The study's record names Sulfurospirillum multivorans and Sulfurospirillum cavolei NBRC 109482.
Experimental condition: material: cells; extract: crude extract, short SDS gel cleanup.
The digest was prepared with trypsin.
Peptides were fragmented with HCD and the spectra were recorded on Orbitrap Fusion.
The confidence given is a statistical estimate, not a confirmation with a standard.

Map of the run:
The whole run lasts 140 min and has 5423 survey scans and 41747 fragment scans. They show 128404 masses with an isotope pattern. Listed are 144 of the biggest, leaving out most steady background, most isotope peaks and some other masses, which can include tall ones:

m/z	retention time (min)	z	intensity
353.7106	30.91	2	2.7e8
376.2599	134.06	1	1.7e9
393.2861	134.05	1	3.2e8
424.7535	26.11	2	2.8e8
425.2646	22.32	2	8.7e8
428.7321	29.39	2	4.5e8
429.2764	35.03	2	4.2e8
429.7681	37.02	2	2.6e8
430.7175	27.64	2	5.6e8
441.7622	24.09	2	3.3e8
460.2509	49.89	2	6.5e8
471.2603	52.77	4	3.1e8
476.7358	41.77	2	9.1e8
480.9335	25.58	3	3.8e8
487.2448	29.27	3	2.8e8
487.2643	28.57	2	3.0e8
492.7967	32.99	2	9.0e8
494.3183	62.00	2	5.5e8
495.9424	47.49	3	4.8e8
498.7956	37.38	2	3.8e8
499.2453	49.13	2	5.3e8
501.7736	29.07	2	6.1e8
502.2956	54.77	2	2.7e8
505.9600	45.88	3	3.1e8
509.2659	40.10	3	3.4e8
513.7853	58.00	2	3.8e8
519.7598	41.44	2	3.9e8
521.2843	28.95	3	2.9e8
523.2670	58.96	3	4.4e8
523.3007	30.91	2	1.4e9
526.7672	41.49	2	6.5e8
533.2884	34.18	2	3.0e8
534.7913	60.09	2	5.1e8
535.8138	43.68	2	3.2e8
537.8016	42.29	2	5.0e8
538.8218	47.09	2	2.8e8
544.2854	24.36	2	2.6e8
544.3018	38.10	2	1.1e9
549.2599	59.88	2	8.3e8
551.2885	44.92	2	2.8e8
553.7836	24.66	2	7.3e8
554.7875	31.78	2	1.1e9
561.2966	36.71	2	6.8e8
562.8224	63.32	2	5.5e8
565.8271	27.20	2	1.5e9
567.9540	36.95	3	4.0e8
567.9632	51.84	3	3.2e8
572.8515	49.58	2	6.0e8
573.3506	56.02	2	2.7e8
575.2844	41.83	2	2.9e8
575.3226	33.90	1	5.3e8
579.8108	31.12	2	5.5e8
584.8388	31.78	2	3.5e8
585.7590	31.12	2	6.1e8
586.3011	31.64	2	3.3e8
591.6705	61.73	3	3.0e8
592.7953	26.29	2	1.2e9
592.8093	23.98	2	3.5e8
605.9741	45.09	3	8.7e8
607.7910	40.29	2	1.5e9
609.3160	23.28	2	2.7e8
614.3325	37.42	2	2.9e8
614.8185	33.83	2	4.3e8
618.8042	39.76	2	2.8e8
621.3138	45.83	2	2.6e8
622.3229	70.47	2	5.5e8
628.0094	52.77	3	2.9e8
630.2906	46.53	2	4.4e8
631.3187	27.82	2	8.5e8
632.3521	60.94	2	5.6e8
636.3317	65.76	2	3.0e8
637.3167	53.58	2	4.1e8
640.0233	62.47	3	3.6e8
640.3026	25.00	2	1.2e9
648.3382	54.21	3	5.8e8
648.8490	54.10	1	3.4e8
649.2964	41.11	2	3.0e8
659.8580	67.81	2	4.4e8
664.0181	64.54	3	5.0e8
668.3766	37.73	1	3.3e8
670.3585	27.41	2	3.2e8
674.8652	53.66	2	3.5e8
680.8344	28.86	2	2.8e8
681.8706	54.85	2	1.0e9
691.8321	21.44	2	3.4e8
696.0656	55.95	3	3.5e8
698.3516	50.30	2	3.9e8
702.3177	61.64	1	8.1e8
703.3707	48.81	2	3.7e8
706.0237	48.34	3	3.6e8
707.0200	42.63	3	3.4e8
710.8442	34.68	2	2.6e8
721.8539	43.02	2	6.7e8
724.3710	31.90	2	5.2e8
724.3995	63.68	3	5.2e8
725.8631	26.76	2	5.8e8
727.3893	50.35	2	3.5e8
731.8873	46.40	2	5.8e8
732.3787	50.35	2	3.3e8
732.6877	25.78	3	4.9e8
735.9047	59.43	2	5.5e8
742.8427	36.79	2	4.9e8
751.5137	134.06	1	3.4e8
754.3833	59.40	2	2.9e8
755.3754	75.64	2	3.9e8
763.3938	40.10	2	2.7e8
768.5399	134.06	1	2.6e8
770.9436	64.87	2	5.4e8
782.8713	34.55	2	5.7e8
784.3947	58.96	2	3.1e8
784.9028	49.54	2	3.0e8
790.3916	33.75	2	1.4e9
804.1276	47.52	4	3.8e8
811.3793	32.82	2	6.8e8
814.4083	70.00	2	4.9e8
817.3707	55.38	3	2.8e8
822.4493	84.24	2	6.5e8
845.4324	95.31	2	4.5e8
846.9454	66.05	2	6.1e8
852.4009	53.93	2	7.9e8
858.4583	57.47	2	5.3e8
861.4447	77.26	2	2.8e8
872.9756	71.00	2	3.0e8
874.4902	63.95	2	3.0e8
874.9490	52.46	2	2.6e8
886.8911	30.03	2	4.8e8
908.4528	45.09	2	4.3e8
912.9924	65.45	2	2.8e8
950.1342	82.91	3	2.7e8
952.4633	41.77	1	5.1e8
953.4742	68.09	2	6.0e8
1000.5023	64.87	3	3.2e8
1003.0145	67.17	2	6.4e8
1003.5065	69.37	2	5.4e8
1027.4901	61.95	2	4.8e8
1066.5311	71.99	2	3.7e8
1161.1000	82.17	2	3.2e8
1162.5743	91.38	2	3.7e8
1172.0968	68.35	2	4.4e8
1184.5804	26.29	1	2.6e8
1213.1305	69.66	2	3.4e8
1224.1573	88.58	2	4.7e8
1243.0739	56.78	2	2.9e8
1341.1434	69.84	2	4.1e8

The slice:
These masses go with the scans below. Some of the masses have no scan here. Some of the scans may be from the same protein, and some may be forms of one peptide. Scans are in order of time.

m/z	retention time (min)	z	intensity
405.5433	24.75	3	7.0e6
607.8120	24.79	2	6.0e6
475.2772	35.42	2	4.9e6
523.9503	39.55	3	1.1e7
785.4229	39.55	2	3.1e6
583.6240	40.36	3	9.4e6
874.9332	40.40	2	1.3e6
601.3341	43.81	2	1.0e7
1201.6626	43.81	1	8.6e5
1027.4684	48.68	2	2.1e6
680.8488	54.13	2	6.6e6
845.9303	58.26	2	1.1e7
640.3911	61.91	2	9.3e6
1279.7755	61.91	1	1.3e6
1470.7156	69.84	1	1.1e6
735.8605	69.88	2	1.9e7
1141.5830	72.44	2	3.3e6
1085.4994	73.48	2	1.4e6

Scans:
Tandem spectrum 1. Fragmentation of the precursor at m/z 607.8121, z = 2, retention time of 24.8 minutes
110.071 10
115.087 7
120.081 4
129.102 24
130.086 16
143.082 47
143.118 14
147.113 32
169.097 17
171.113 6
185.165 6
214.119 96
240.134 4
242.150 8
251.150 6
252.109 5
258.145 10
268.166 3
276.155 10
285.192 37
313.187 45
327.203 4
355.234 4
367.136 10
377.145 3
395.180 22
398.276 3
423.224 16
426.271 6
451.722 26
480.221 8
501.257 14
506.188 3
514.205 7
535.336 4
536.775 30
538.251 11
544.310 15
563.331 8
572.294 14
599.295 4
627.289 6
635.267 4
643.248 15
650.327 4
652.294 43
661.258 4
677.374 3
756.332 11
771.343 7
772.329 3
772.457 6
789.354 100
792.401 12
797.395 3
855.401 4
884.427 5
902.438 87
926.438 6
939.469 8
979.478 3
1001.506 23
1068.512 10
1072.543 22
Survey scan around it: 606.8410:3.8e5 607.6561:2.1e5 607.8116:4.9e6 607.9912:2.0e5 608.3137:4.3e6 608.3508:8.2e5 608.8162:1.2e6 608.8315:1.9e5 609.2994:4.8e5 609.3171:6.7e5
Peaks accounted for:
110.071 → H immonium
115.087 → a2
120.081 → F immonium
129.102 → y1-H2O
130.086 → y1-NH3
143.082 → b2
143.118 → AV-CO internal
147.113 → y1
171.113 → AV internal
214.119 → b3
242.150 → AAV internal
251.150 → IH internal
252.109 → HN internal
258.145 → y2-H2O
276.155 → y2
285.192 → a4
313.187 → b4
355.234 → AAVI internal
367.136 → HND internal
377.145 → NDF internal
395.180 → y6++
398.276 → a5
423.224 → y3
426.271 → b5
451.722 → y7++
480.221 → IHND internal
501.257 → y8++
506.188 → NDFE internal
514.205 → HNDF internal
535.336 → a6
536.775 → y9++
538.251 → y4
563.331 → b6
572.294 → y10++
599.295 → precursor-NH3++
635.267 → y5-NH3
652.294 → y5
677.374 → b7
771.343 → y6-H2O
772.329 → y6-NH3
789.354 → y6
792.401 → b8
884.427 → y7-H2O
902.438 → y7
939.469 → b9
1001.506 → y8
1068.512 → b10
1072.543 → y9
Suggested sequence: AAAVIHNDFEK [99%]
Protein: Ribosome-binding ATPase YchF (ychF, A0AA86AMI7)

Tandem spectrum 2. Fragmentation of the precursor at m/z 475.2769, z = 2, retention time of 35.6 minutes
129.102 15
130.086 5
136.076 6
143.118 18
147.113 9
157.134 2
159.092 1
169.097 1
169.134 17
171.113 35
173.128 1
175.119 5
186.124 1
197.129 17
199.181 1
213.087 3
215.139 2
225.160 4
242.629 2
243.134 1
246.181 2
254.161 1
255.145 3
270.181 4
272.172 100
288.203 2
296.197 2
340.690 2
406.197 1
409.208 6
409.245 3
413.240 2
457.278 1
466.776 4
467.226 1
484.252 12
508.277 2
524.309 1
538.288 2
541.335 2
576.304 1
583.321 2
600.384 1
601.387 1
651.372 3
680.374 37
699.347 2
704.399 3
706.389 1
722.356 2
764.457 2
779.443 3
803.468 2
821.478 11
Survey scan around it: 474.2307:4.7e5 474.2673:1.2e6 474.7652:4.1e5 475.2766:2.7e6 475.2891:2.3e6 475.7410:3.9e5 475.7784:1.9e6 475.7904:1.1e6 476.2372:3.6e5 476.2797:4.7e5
Peaks accounted for:
143.118 → a2
169.134 → VP-CO internal
171.113 → b2
175.119 → y1
197.129 → VP internal
213.087 → PD internal
242.629 → y4++
254.161 → y2-H2O
255.145 → y2-NH3
270.181 → b3
272.172 → y2
296.197 → VVP internal
340.690 → y6++
409.208 → PVPD internal
467.226 → y4-NH3
484.252 → y4
583.321 → y5
680.374 → y6
779.443 → y7
Suggested sequence: AVVPVPDPR [99%]
Protein: Ribosome-binding ATPase YchF (ychF, A0AA86AMI7)
Likely also present: KGIIEYVK/2 at m/z 475.29, with y1 147.113, b2 186.124, y2 246.181, y3 409.245, y4 538.288, b5 541.335, y5 651.372, b6 704.399, y6 764.457, b7 803.468, y7 821.478

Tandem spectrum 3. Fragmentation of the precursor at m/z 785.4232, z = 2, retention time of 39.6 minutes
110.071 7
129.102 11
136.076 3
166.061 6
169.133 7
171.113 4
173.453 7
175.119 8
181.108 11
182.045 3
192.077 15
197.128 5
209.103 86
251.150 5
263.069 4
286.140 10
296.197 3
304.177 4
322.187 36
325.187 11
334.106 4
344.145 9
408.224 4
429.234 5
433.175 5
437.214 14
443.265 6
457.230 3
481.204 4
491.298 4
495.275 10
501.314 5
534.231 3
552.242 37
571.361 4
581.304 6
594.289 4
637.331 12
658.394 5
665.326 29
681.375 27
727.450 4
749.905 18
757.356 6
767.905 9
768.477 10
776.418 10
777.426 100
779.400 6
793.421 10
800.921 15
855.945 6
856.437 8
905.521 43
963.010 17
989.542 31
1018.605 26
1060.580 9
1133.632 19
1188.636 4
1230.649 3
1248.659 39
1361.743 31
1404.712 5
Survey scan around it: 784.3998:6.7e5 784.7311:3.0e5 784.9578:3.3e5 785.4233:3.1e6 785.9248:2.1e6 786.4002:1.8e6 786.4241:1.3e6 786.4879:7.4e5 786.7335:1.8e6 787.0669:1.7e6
Peaks accounted for:
110.071 → H immonium
169.133 → PV-CO internal
175.119 → y1
181.108 → a2
197.128 → PV internal
209.103 → b2
251.150 → HL internal
304.177 → b3-H2O
322.187 → b3
344.145 → LDD internal
437.214 → b4
457.230 → LDDI internal
481.204 → HLDD internal
495.275 → b9++
534.231 → b5-H2O
552.242 → b5
581.304 → y5
637.331 → a6
665.326 → b6
681.375 → y12++
749.905 → y13++
776.418 → precursor-H2O++
777.426 → y7
793.421 → b7
905.521 → y8
989.542 → b9
1018.605 → y9
1133.632 → y10
1230.649 → y11-H2O
1248.659 → y11
1361.743 → y12
Suggested sequence: AHLDDIKPVSTFAR [99%]
Protein: Ribosome-binding ATPase YchF (ychF, A0AA86AMI7)

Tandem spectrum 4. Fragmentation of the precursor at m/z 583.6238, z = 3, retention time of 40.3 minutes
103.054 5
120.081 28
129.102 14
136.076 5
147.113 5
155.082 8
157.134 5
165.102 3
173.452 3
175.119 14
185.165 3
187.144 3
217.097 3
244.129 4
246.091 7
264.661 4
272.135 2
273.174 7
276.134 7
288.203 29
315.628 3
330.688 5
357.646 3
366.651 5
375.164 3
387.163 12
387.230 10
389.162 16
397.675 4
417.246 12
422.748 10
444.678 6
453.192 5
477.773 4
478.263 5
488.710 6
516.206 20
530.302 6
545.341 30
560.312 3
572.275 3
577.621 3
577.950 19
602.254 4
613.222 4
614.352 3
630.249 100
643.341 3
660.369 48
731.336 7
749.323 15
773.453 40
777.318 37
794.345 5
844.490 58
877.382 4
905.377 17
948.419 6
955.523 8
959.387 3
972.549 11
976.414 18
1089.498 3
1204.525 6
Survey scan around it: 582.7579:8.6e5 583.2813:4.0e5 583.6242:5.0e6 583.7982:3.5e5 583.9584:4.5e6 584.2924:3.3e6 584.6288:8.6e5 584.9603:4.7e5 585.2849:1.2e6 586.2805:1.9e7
Peaks accounted for:
120.081 → F immonium
175.119 → y1
244.129 → DK internal
264.661 → y4-NH3++
272.135 → b2
273.174 → y4++
276.134 → FQ internal
288.203 → y2
315.628 → b5++
330.688 → y5++
387.163 → b3
387.230 → y6++
389.162 → b6++
417.246 → y3
422.748 → y7++
444.678 → b7-NH3++
453.192 → b7++
477.773 → y8-H2O++
478.263 → y8-NH3++
488.710 → b8++
516.206 → b4
545.341 → y4
560.312 → y9++
577.621 → precursor-H2O+++
577.950 → precursor-NH3+++
602.254 → a5
613.222 → b5-NH3
630.249 → b5
643.341 → y5-NH3
660.369 → y5
731.336 → b12++
749.323 → a6
773.453 → y6
777.318 → b6
844.490 → y7
877.382 → a7
905.377 → b7
948.419 → a8
955.523 → y8-NH3
959.387 → b8-NH3
972.549 → y8
976.414 → b8
1089.498 → b9
1204.525 → b10
Suggested sequence: RDDENFQALDKELR [99%]
Protein: Ribosome-binding ATPase YchF (ychF, A0AA86AMI7)

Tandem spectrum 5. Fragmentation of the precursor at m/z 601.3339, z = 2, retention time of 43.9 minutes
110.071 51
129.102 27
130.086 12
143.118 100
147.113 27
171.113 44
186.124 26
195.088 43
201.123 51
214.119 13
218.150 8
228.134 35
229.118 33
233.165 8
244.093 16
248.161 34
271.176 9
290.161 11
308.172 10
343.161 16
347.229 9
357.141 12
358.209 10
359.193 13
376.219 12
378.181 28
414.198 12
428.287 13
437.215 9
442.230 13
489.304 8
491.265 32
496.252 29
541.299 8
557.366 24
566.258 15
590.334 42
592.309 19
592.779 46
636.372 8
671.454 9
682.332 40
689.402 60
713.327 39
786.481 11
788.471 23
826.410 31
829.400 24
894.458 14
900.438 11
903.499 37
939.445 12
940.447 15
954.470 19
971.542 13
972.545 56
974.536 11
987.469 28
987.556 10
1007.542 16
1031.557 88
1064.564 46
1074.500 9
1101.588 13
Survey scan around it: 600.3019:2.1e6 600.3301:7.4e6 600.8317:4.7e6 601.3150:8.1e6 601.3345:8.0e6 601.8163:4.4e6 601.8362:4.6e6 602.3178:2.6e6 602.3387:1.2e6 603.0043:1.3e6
Peaks accounted for:
129.102 → y1-H2O
130.086 → y1-NH3
143.118 → a2
147.113 → y1
171.113 → b2
201.123 → y2-NH3
218.150 → y2
228.134 → b3
244.093 → GAD internal
343.161 → VGAD internal
378.181 → y3
414.198 → b5
491.265 → y4
590.334 → y5
689.402 → y6
788.471 → y7
903.499 → y8
974.536 → y9
1031.557 → y10
Suggested sequence: AVGADVVVLC(+57.02)AK [99%]
Protein: Ribosome-binding ATPase YchF (ychF, A0AA86AMI7)
Likely also present: HGLEEFLQTK/2 at m/z 601.31, with b2 195.088, y2 248.161, b3 308.172, y3 376.219, b4 437.215, y4 489.304, b5 566.258, y5 636.372, b6 713.327, b7 826.410, y7 894.458, b8 954.470, y8 1007.542, y9 1064.564

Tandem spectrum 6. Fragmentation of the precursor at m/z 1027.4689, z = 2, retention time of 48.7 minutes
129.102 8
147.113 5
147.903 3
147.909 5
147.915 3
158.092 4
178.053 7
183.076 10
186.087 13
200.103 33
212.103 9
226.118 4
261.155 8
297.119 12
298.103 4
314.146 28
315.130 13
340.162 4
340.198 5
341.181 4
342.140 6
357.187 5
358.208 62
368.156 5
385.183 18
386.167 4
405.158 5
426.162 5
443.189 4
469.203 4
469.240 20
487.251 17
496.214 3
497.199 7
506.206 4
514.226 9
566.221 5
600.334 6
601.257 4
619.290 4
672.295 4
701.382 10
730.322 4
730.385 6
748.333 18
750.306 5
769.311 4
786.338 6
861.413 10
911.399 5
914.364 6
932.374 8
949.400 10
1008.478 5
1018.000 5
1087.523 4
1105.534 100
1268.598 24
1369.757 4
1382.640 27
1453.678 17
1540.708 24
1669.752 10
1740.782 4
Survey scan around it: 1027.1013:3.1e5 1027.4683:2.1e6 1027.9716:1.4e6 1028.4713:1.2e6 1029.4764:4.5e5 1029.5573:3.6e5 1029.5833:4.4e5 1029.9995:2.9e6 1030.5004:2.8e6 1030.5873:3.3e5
Peaks accounted for:
129.102 → y1-H2O
147.113 → y1
158.092 → NA-CO internal
183.076 → b2-NH3
186.087 → NA internal
200.103 → b2
212.103 → PN internal
261.155 → y2
297.119 → b3-NH3
314.146 → b3
315.130 → NAE internal
340.198 → y3-H2O
341.181 → y3-NH3
357.187 → a4
358.208 → y3
368.156 → b4-NH3
385.183 → b4
405.158 → PFC(+57.02) internal
443.189 → QNAE internal
469.240 → y4-H2O
487.251 → y4
496.214 → b5-H2O
497.199 → b5-NH3
506.206 → PFC(+57.02)T internal
514.226 → b5
600.334 → y5
601.257 → b6
619.290 → PFC(+57.02)TI internal
672.295 → b7
701.382 → y6
748.333 → PFC(+57.02)TIE internal
769.311 → b8-NH3
786.338 → b8
861.413 → y7
932.374 → b9-NH3
949.400 → b9
1008.478 → y8
1087.523 → y9-H2O
1105.534 → y9
1268.598 → y10
1382.640 → y11
1453.678 → y12
1540.708 → y13
1669.752 → y14
1740.782 → y15
Suggested sequence: AQNAESANYPFC(+57.02)TIEPNK [99%]
Protein: Ribosome-binding ATPase YchF (ychF, A0AA86AMI7)

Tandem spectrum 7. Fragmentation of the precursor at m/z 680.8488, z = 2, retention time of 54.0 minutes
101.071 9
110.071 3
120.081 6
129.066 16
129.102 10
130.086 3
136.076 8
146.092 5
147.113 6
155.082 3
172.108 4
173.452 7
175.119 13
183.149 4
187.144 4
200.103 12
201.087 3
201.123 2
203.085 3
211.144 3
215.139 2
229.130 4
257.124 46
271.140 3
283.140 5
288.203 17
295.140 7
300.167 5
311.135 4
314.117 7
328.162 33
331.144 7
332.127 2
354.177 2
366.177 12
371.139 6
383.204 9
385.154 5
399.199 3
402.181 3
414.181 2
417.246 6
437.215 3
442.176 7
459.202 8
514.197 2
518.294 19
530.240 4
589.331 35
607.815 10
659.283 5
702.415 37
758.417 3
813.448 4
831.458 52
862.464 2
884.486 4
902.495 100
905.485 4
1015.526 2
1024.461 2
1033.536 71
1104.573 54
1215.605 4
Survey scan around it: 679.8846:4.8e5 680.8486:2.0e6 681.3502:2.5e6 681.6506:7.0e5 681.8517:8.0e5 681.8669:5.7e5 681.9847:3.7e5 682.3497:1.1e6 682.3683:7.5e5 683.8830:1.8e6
Peaks accounted for:
101.071 → a2
129.066 → b2
172.108 → AQ-CO internal
175.119 → y1
200.103 → AQ internal
201.087 → AE internal
203.085 → AM internal
229.130 → a3
257.124 → b3
271.140 → AQA internal
288.203 → y2
300.167 → a4
311.135 → b4-NH3
314.117 → MAE-H2O internal
328.162 → b4
331.144 → QAM internal
332.127 → MAE internal
402.181 → AQAM internal
417.246 → y3
442.176 → b5-NH3
459.202 → b5
518.294 → y4
530.240 → b6
589.331 → y5
607.815 → y11-H2O++
659.283 → b7
702.415 → y6
813.448 → y7-H2O
831.458 → y7
884.486 → y8-H2O
902.495 → y8
1015.526 → y9-H2O
1033.536 → y9
1104.573 → y10
1215.605 → y11-NH3
Suggested sequence: GAQAMAEIATELR [99%]
Protein: Ribosome-binding ATPase YchF (ychF, A0AA86AMI7)

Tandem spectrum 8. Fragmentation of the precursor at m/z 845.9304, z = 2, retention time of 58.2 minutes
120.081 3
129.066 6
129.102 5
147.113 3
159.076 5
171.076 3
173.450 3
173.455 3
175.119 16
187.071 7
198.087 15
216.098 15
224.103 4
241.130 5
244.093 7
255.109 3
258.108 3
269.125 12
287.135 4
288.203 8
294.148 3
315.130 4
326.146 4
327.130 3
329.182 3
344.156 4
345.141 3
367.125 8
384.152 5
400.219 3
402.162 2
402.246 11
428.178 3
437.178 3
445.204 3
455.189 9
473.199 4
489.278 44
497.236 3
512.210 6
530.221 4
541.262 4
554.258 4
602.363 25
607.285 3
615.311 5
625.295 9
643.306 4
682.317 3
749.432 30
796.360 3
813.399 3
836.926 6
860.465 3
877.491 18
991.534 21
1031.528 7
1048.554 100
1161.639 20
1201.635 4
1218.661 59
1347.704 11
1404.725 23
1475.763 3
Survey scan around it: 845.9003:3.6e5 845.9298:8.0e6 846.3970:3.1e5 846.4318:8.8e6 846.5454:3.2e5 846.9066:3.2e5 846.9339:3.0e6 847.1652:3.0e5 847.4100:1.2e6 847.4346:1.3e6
Peaks accounted for:
120.081 → F immonium
129.066 → b2
159.076 → AS internal
175.119 → y1
187.071 → GE internal
198.087 → b3-H2O
216.098 → b3
244.093 → GEG internal
258.108 → AGE internal
269.125 → b4-H2O
287.135 → b4
288.203 → y2
315.130 → AGEG internal
326.146 → b5-H2O
344.156 → b5
345.141 → SAGE internal
402.246 → y3
445.204 → a6
455.189 → b6-H2O
473.199 → b6
489.278 → y4
512.210 → b7-H2O
530.221 → b7
602.363 → y5
615.311 → a8
625.295 → b8-H2O
643.306 → b8
682.317 → b9-H2O
749.432 → y6
796.360 → b10-H2O
836.926 → precursor-H2O++
860.465 → y7-NH3
877.491 → y7
991.534 → y8
1031.528 → y9-NH3
1048.554 → y9
1161.639 → y10
1201.635 → y11-NH3
1218.661 → y11
1347.704 → y12
1404.725 → y13
1475.763 → y14
Suggested sequence: GASAGEGLGNQFLSNIR [99%]
Protein: Ribosome-binding ATPase YchF (ychF, A0AA86AMI7)

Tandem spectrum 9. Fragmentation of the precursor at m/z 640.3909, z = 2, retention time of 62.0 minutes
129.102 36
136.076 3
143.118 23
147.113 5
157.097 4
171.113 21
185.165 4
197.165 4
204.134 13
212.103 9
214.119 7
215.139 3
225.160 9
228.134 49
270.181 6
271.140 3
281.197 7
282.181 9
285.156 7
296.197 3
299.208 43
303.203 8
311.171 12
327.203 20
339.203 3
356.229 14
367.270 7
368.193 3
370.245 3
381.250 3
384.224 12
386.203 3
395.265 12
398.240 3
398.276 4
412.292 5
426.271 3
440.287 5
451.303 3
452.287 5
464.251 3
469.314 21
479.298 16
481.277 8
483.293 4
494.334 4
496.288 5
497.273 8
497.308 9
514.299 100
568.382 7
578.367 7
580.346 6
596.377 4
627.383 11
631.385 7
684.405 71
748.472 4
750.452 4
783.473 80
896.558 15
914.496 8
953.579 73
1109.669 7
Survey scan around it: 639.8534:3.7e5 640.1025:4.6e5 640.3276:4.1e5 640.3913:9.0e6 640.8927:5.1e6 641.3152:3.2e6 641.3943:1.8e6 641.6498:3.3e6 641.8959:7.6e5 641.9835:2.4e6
Peaks accounted for:
129.102 → y1-H2O
143.118 → a2
147.113 → y1
157.097 → GV internal
171.113 → b2
204.134 → y2
212.103 → PN internal
214.119 → NV internal
228.134 → b3
270.181 → LGV internal
271.140 → NVG internal
299.208 → a4
303.203 → y3
311.171 → PNV internal
327.203 → b4
356.229 → a5
368.193 → PNVG internal
384.224 → b5
469.314 → a6
479.298 → b6-H2O
497.273 → y5-NH3
497.308 → b6
514.299 → y5
568.382 → a7
578.367 → b7-H2O
596.377 → b7
627.383 → y6
631.385 → precursor-H2O++
684.405 → y7
748.472 → b9-H2O
783.473 → y8
896.558 → y9
953.579 → y10
1109.669 → y12
Suggested sequence: GLGVGIVGLPNVGK [99%]
Protein: Ribosome-binding ATPase YchF (ychF, A0AA86AMI7)

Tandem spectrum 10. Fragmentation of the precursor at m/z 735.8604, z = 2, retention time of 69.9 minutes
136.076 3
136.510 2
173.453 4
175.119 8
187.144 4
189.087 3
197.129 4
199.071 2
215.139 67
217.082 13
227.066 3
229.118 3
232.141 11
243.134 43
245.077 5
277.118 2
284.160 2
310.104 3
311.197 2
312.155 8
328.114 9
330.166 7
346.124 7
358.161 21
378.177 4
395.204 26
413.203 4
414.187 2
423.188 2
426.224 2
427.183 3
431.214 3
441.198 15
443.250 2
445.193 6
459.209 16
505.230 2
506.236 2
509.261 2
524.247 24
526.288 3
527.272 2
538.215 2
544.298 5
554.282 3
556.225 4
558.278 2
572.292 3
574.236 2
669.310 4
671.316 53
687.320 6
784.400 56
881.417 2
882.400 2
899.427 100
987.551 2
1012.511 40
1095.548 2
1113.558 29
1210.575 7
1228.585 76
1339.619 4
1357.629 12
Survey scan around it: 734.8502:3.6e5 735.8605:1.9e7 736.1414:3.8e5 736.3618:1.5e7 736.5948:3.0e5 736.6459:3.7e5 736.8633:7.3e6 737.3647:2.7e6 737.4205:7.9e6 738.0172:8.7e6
Peaks accounted for:
136.076 → Y immonium
175.119 → y1
189.087 → DT-CO internal
199.071 → DT-H2O internal
215.139 → a2
217.082 → DT internal
227.066 → ED-H2O internal
229.118 → LD internal
232.141 → y2
243.134 → b2
245.077 → ED internal
277.118 → FE internal
328.114 → EDT-H2O internal
330.166 → a3
346.124 → EDT internal
358.161 → b3
378.177 → y3-NH3
395.204 → y3
431.214 → a4
441.198 → b4-H2O
443.250 → TLDL internal
445.193 → DTLD internal
459.209 → b4
505.230 → DLFE internal
506.236 → y4-H2O
524.247 → y4
544.298 → a5
554.282 → b5-H2O
572.292 → b5
669.310 → b6-H2O
671.316 → y5
687.320 → b6
784.400 → y6
881.417 → y7-H2O
882.400 → y7-NH3
899.427 → y7
1012.511 → y8
1095.548 → y9-H2O
1113.558 → y9
1210.575 → y10-H2O
1228.585 → y10
1339.619 → y11-H2O
1357.629 → y11
Suggested sequence: LEDTLDLFEYGR [99%]
Protein: dTDP-4-dehydrorhamnose 3,5-epimerase (rfbC, A0AA86AN44)

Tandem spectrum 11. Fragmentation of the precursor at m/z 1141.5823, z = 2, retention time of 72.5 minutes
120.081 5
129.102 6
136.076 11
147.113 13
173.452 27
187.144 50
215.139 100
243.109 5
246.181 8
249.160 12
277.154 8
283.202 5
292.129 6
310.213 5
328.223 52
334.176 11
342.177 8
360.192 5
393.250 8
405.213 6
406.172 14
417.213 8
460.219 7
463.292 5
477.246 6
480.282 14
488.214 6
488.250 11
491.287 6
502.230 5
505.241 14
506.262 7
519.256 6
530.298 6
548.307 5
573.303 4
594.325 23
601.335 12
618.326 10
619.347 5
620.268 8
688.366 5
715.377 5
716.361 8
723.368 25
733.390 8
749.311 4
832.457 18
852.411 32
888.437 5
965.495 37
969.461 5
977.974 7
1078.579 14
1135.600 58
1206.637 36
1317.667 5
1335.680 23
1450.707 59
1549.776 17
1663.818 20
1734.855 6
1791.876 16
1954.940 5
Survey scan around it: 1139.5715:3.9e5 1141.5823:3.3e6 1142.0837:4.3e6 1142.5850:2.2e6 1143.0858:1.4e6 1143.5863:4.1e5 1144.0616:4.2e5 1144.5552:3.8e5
Peaks accounted for:
120.081 → F immonium
129.102 → y1-H2O
136.076 → Y immonium
147.113 → y1
187.144 → a2
215.139 → b2
243.109 → GAN internal
246.181 → y2
249.160 → IY-CO internal
277.154 → IY internal
292.129 → YGA internal
310.213 → b3-H2O
328.223 → b3
334.176 → IYG internal
342.177 → GANV internal
393.250 → y3
405.213 → IYGA internal
406.172 → YGAN internal
463.292 → a4
480.282 → y4
491.287 → b4
530.298 → b5-H2O
548.307 → b5
594.325 → y5
601.335 → b6-H2O
619.347 → b6
715.377 → b7-H2O
716.361 → b7-NH3
723.368 → y6
733.390 → b7
832.457 → b8
852.411 → y7
965.495 → y8
969.461 → y18-NH3++
977.974 → y18++
1078.579 → y9
1135.600 → y10
1206.637 → y11
1317.667 → b13
1335.680 → y12
1450.707 → y13
1549.776 → y14
1663.818 → y15
1734.855 → y16
1791.876 → y17
1954.940 → y18
Suggested sequence: TIIYGANVDEAGLLEENSFVK [99%]
Protein: Ribosome-binding ATPase YchF (ychF, A0AA86AMI7)

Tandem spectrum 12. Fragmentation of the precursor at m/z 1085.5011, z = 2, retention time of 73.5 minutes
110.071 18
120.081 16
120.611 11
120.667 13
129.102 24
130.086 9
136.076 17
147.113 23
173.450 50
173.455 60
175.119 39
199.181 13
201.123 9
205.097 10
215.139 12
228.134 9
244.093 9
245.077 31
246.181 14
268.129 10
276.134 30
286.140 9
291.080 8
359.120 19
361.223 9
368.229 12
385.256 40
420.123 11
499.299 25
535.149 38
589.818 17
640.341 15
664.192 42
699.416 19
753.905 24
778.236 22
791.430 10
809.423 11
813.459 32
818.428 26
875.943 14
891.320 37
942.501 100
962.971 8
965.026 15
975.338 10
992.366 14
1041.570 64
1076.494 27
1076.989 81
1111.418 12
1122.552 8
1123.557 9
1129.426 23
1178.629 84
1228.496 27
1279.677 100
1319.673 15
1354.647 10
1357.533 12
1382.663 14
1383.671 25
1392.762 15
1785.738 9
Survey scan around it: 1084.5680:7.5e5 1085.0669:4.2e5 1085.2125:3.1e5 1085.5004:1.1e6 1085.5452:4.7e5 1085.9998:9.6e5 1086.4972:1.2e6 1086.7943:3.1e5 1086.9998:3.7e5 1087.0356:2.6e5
Peaks accounted for:
110.071 → H immonium
120.081 → F immonium
175.119 → y1
201.123 → SI internal
215.139 → IT internal
228.134 → NI internal
244.093 → EN internal
245.077 → ED internal
291.080 → b2
359.120 → DEN internal
368.229 → y3-NH3
385.256 → y3
420.123 → b3
499.299 → y4
535.149 → b4
589.818 → y10++
640.341 → y11++
664.192 → b5
699.416 → y6
753.905 → y13++
778.236 → b6
809.423 → y14-H2O++
813.459 → y7
818.428 → y14++
875.943 → y15++
891.320 → b7
942.501 → y8
975.338 → b8-NH3
992.366 → b8
1041.570 → y9
1076.494 → precursor-H2O++
1076.989 → precursor-NH3++
1111.418 → b9-H2O
1129.426 → b9
1178.629 → y10
1228.496 → b10
1279.677 → y11
1357.533 → b11
1392.762 → y12
1785.738 → b15
Suggested sequence: C(+39.99)FEDENITHVENSINPLR [75%]
Protein: Ribosome-binding ATPase YchF (ychF, A0AA86AMI7), if the peptide is right

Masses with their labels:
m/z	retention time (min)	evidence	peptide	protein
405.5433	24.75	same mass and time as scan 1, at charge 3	AAAVIHNDFEK	ychF
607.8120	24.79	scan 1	AAAVIHNDFEK	ychF
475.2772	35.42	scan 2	AVVPVPDPR	ychF
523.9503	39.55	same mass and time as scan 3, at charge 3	AHLDDIKPVSTFAR	ychF
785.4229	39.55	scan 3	AHLDDIKPVSTFAR	ychF
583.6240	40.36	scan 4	RDDENFQALDKELR	ychF
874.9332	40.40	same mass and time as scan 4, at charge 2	RDDENFQALDKELR	ychF
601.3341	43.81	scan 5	AVGADVVVLC(+57.02)AK	ychF
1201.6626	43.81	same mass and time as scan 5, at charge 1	AVGADVVVLC(+57.02)AK	ychF
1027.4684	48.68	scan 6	AQNAESANYPFC(+57.02)TIEPNK	ychF
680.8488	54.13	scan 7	GAQAMAEIATELR	ychF
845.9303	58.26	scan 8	GASAGEGLGNQFLSNIR	ychF
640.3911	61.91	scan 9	GLGVGIVGLPNVGK	ychF
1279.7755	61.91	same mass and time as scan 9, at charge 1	GLGVGIVGLPNVGK	ychF
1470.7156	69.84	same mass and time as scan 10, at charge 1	LEDTLDLFEYGR	rfbC
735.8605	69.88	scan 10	LEDTLDLFEYGR	rfbC
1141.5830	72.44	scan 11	TIIYGANVDEAGLLEENSFVK	ychF
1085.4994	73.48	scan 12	C(+39.99)FEDENITHVENSINPLR (uncertain)	ychF, if the peptide is right

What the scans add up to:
- Scans 1, 2, 3, 4, 5, 6, 7, 8, 9 and 11: 10 peptides of Ribosome-binding ATPase YchF (ychF, A0AA86AMI7). These scans cover residues 2-15, 25-51, 80-96, 157-197, 203-223, 231-242 and 307-317 of its 366 residues. Scan 12 may belong here too.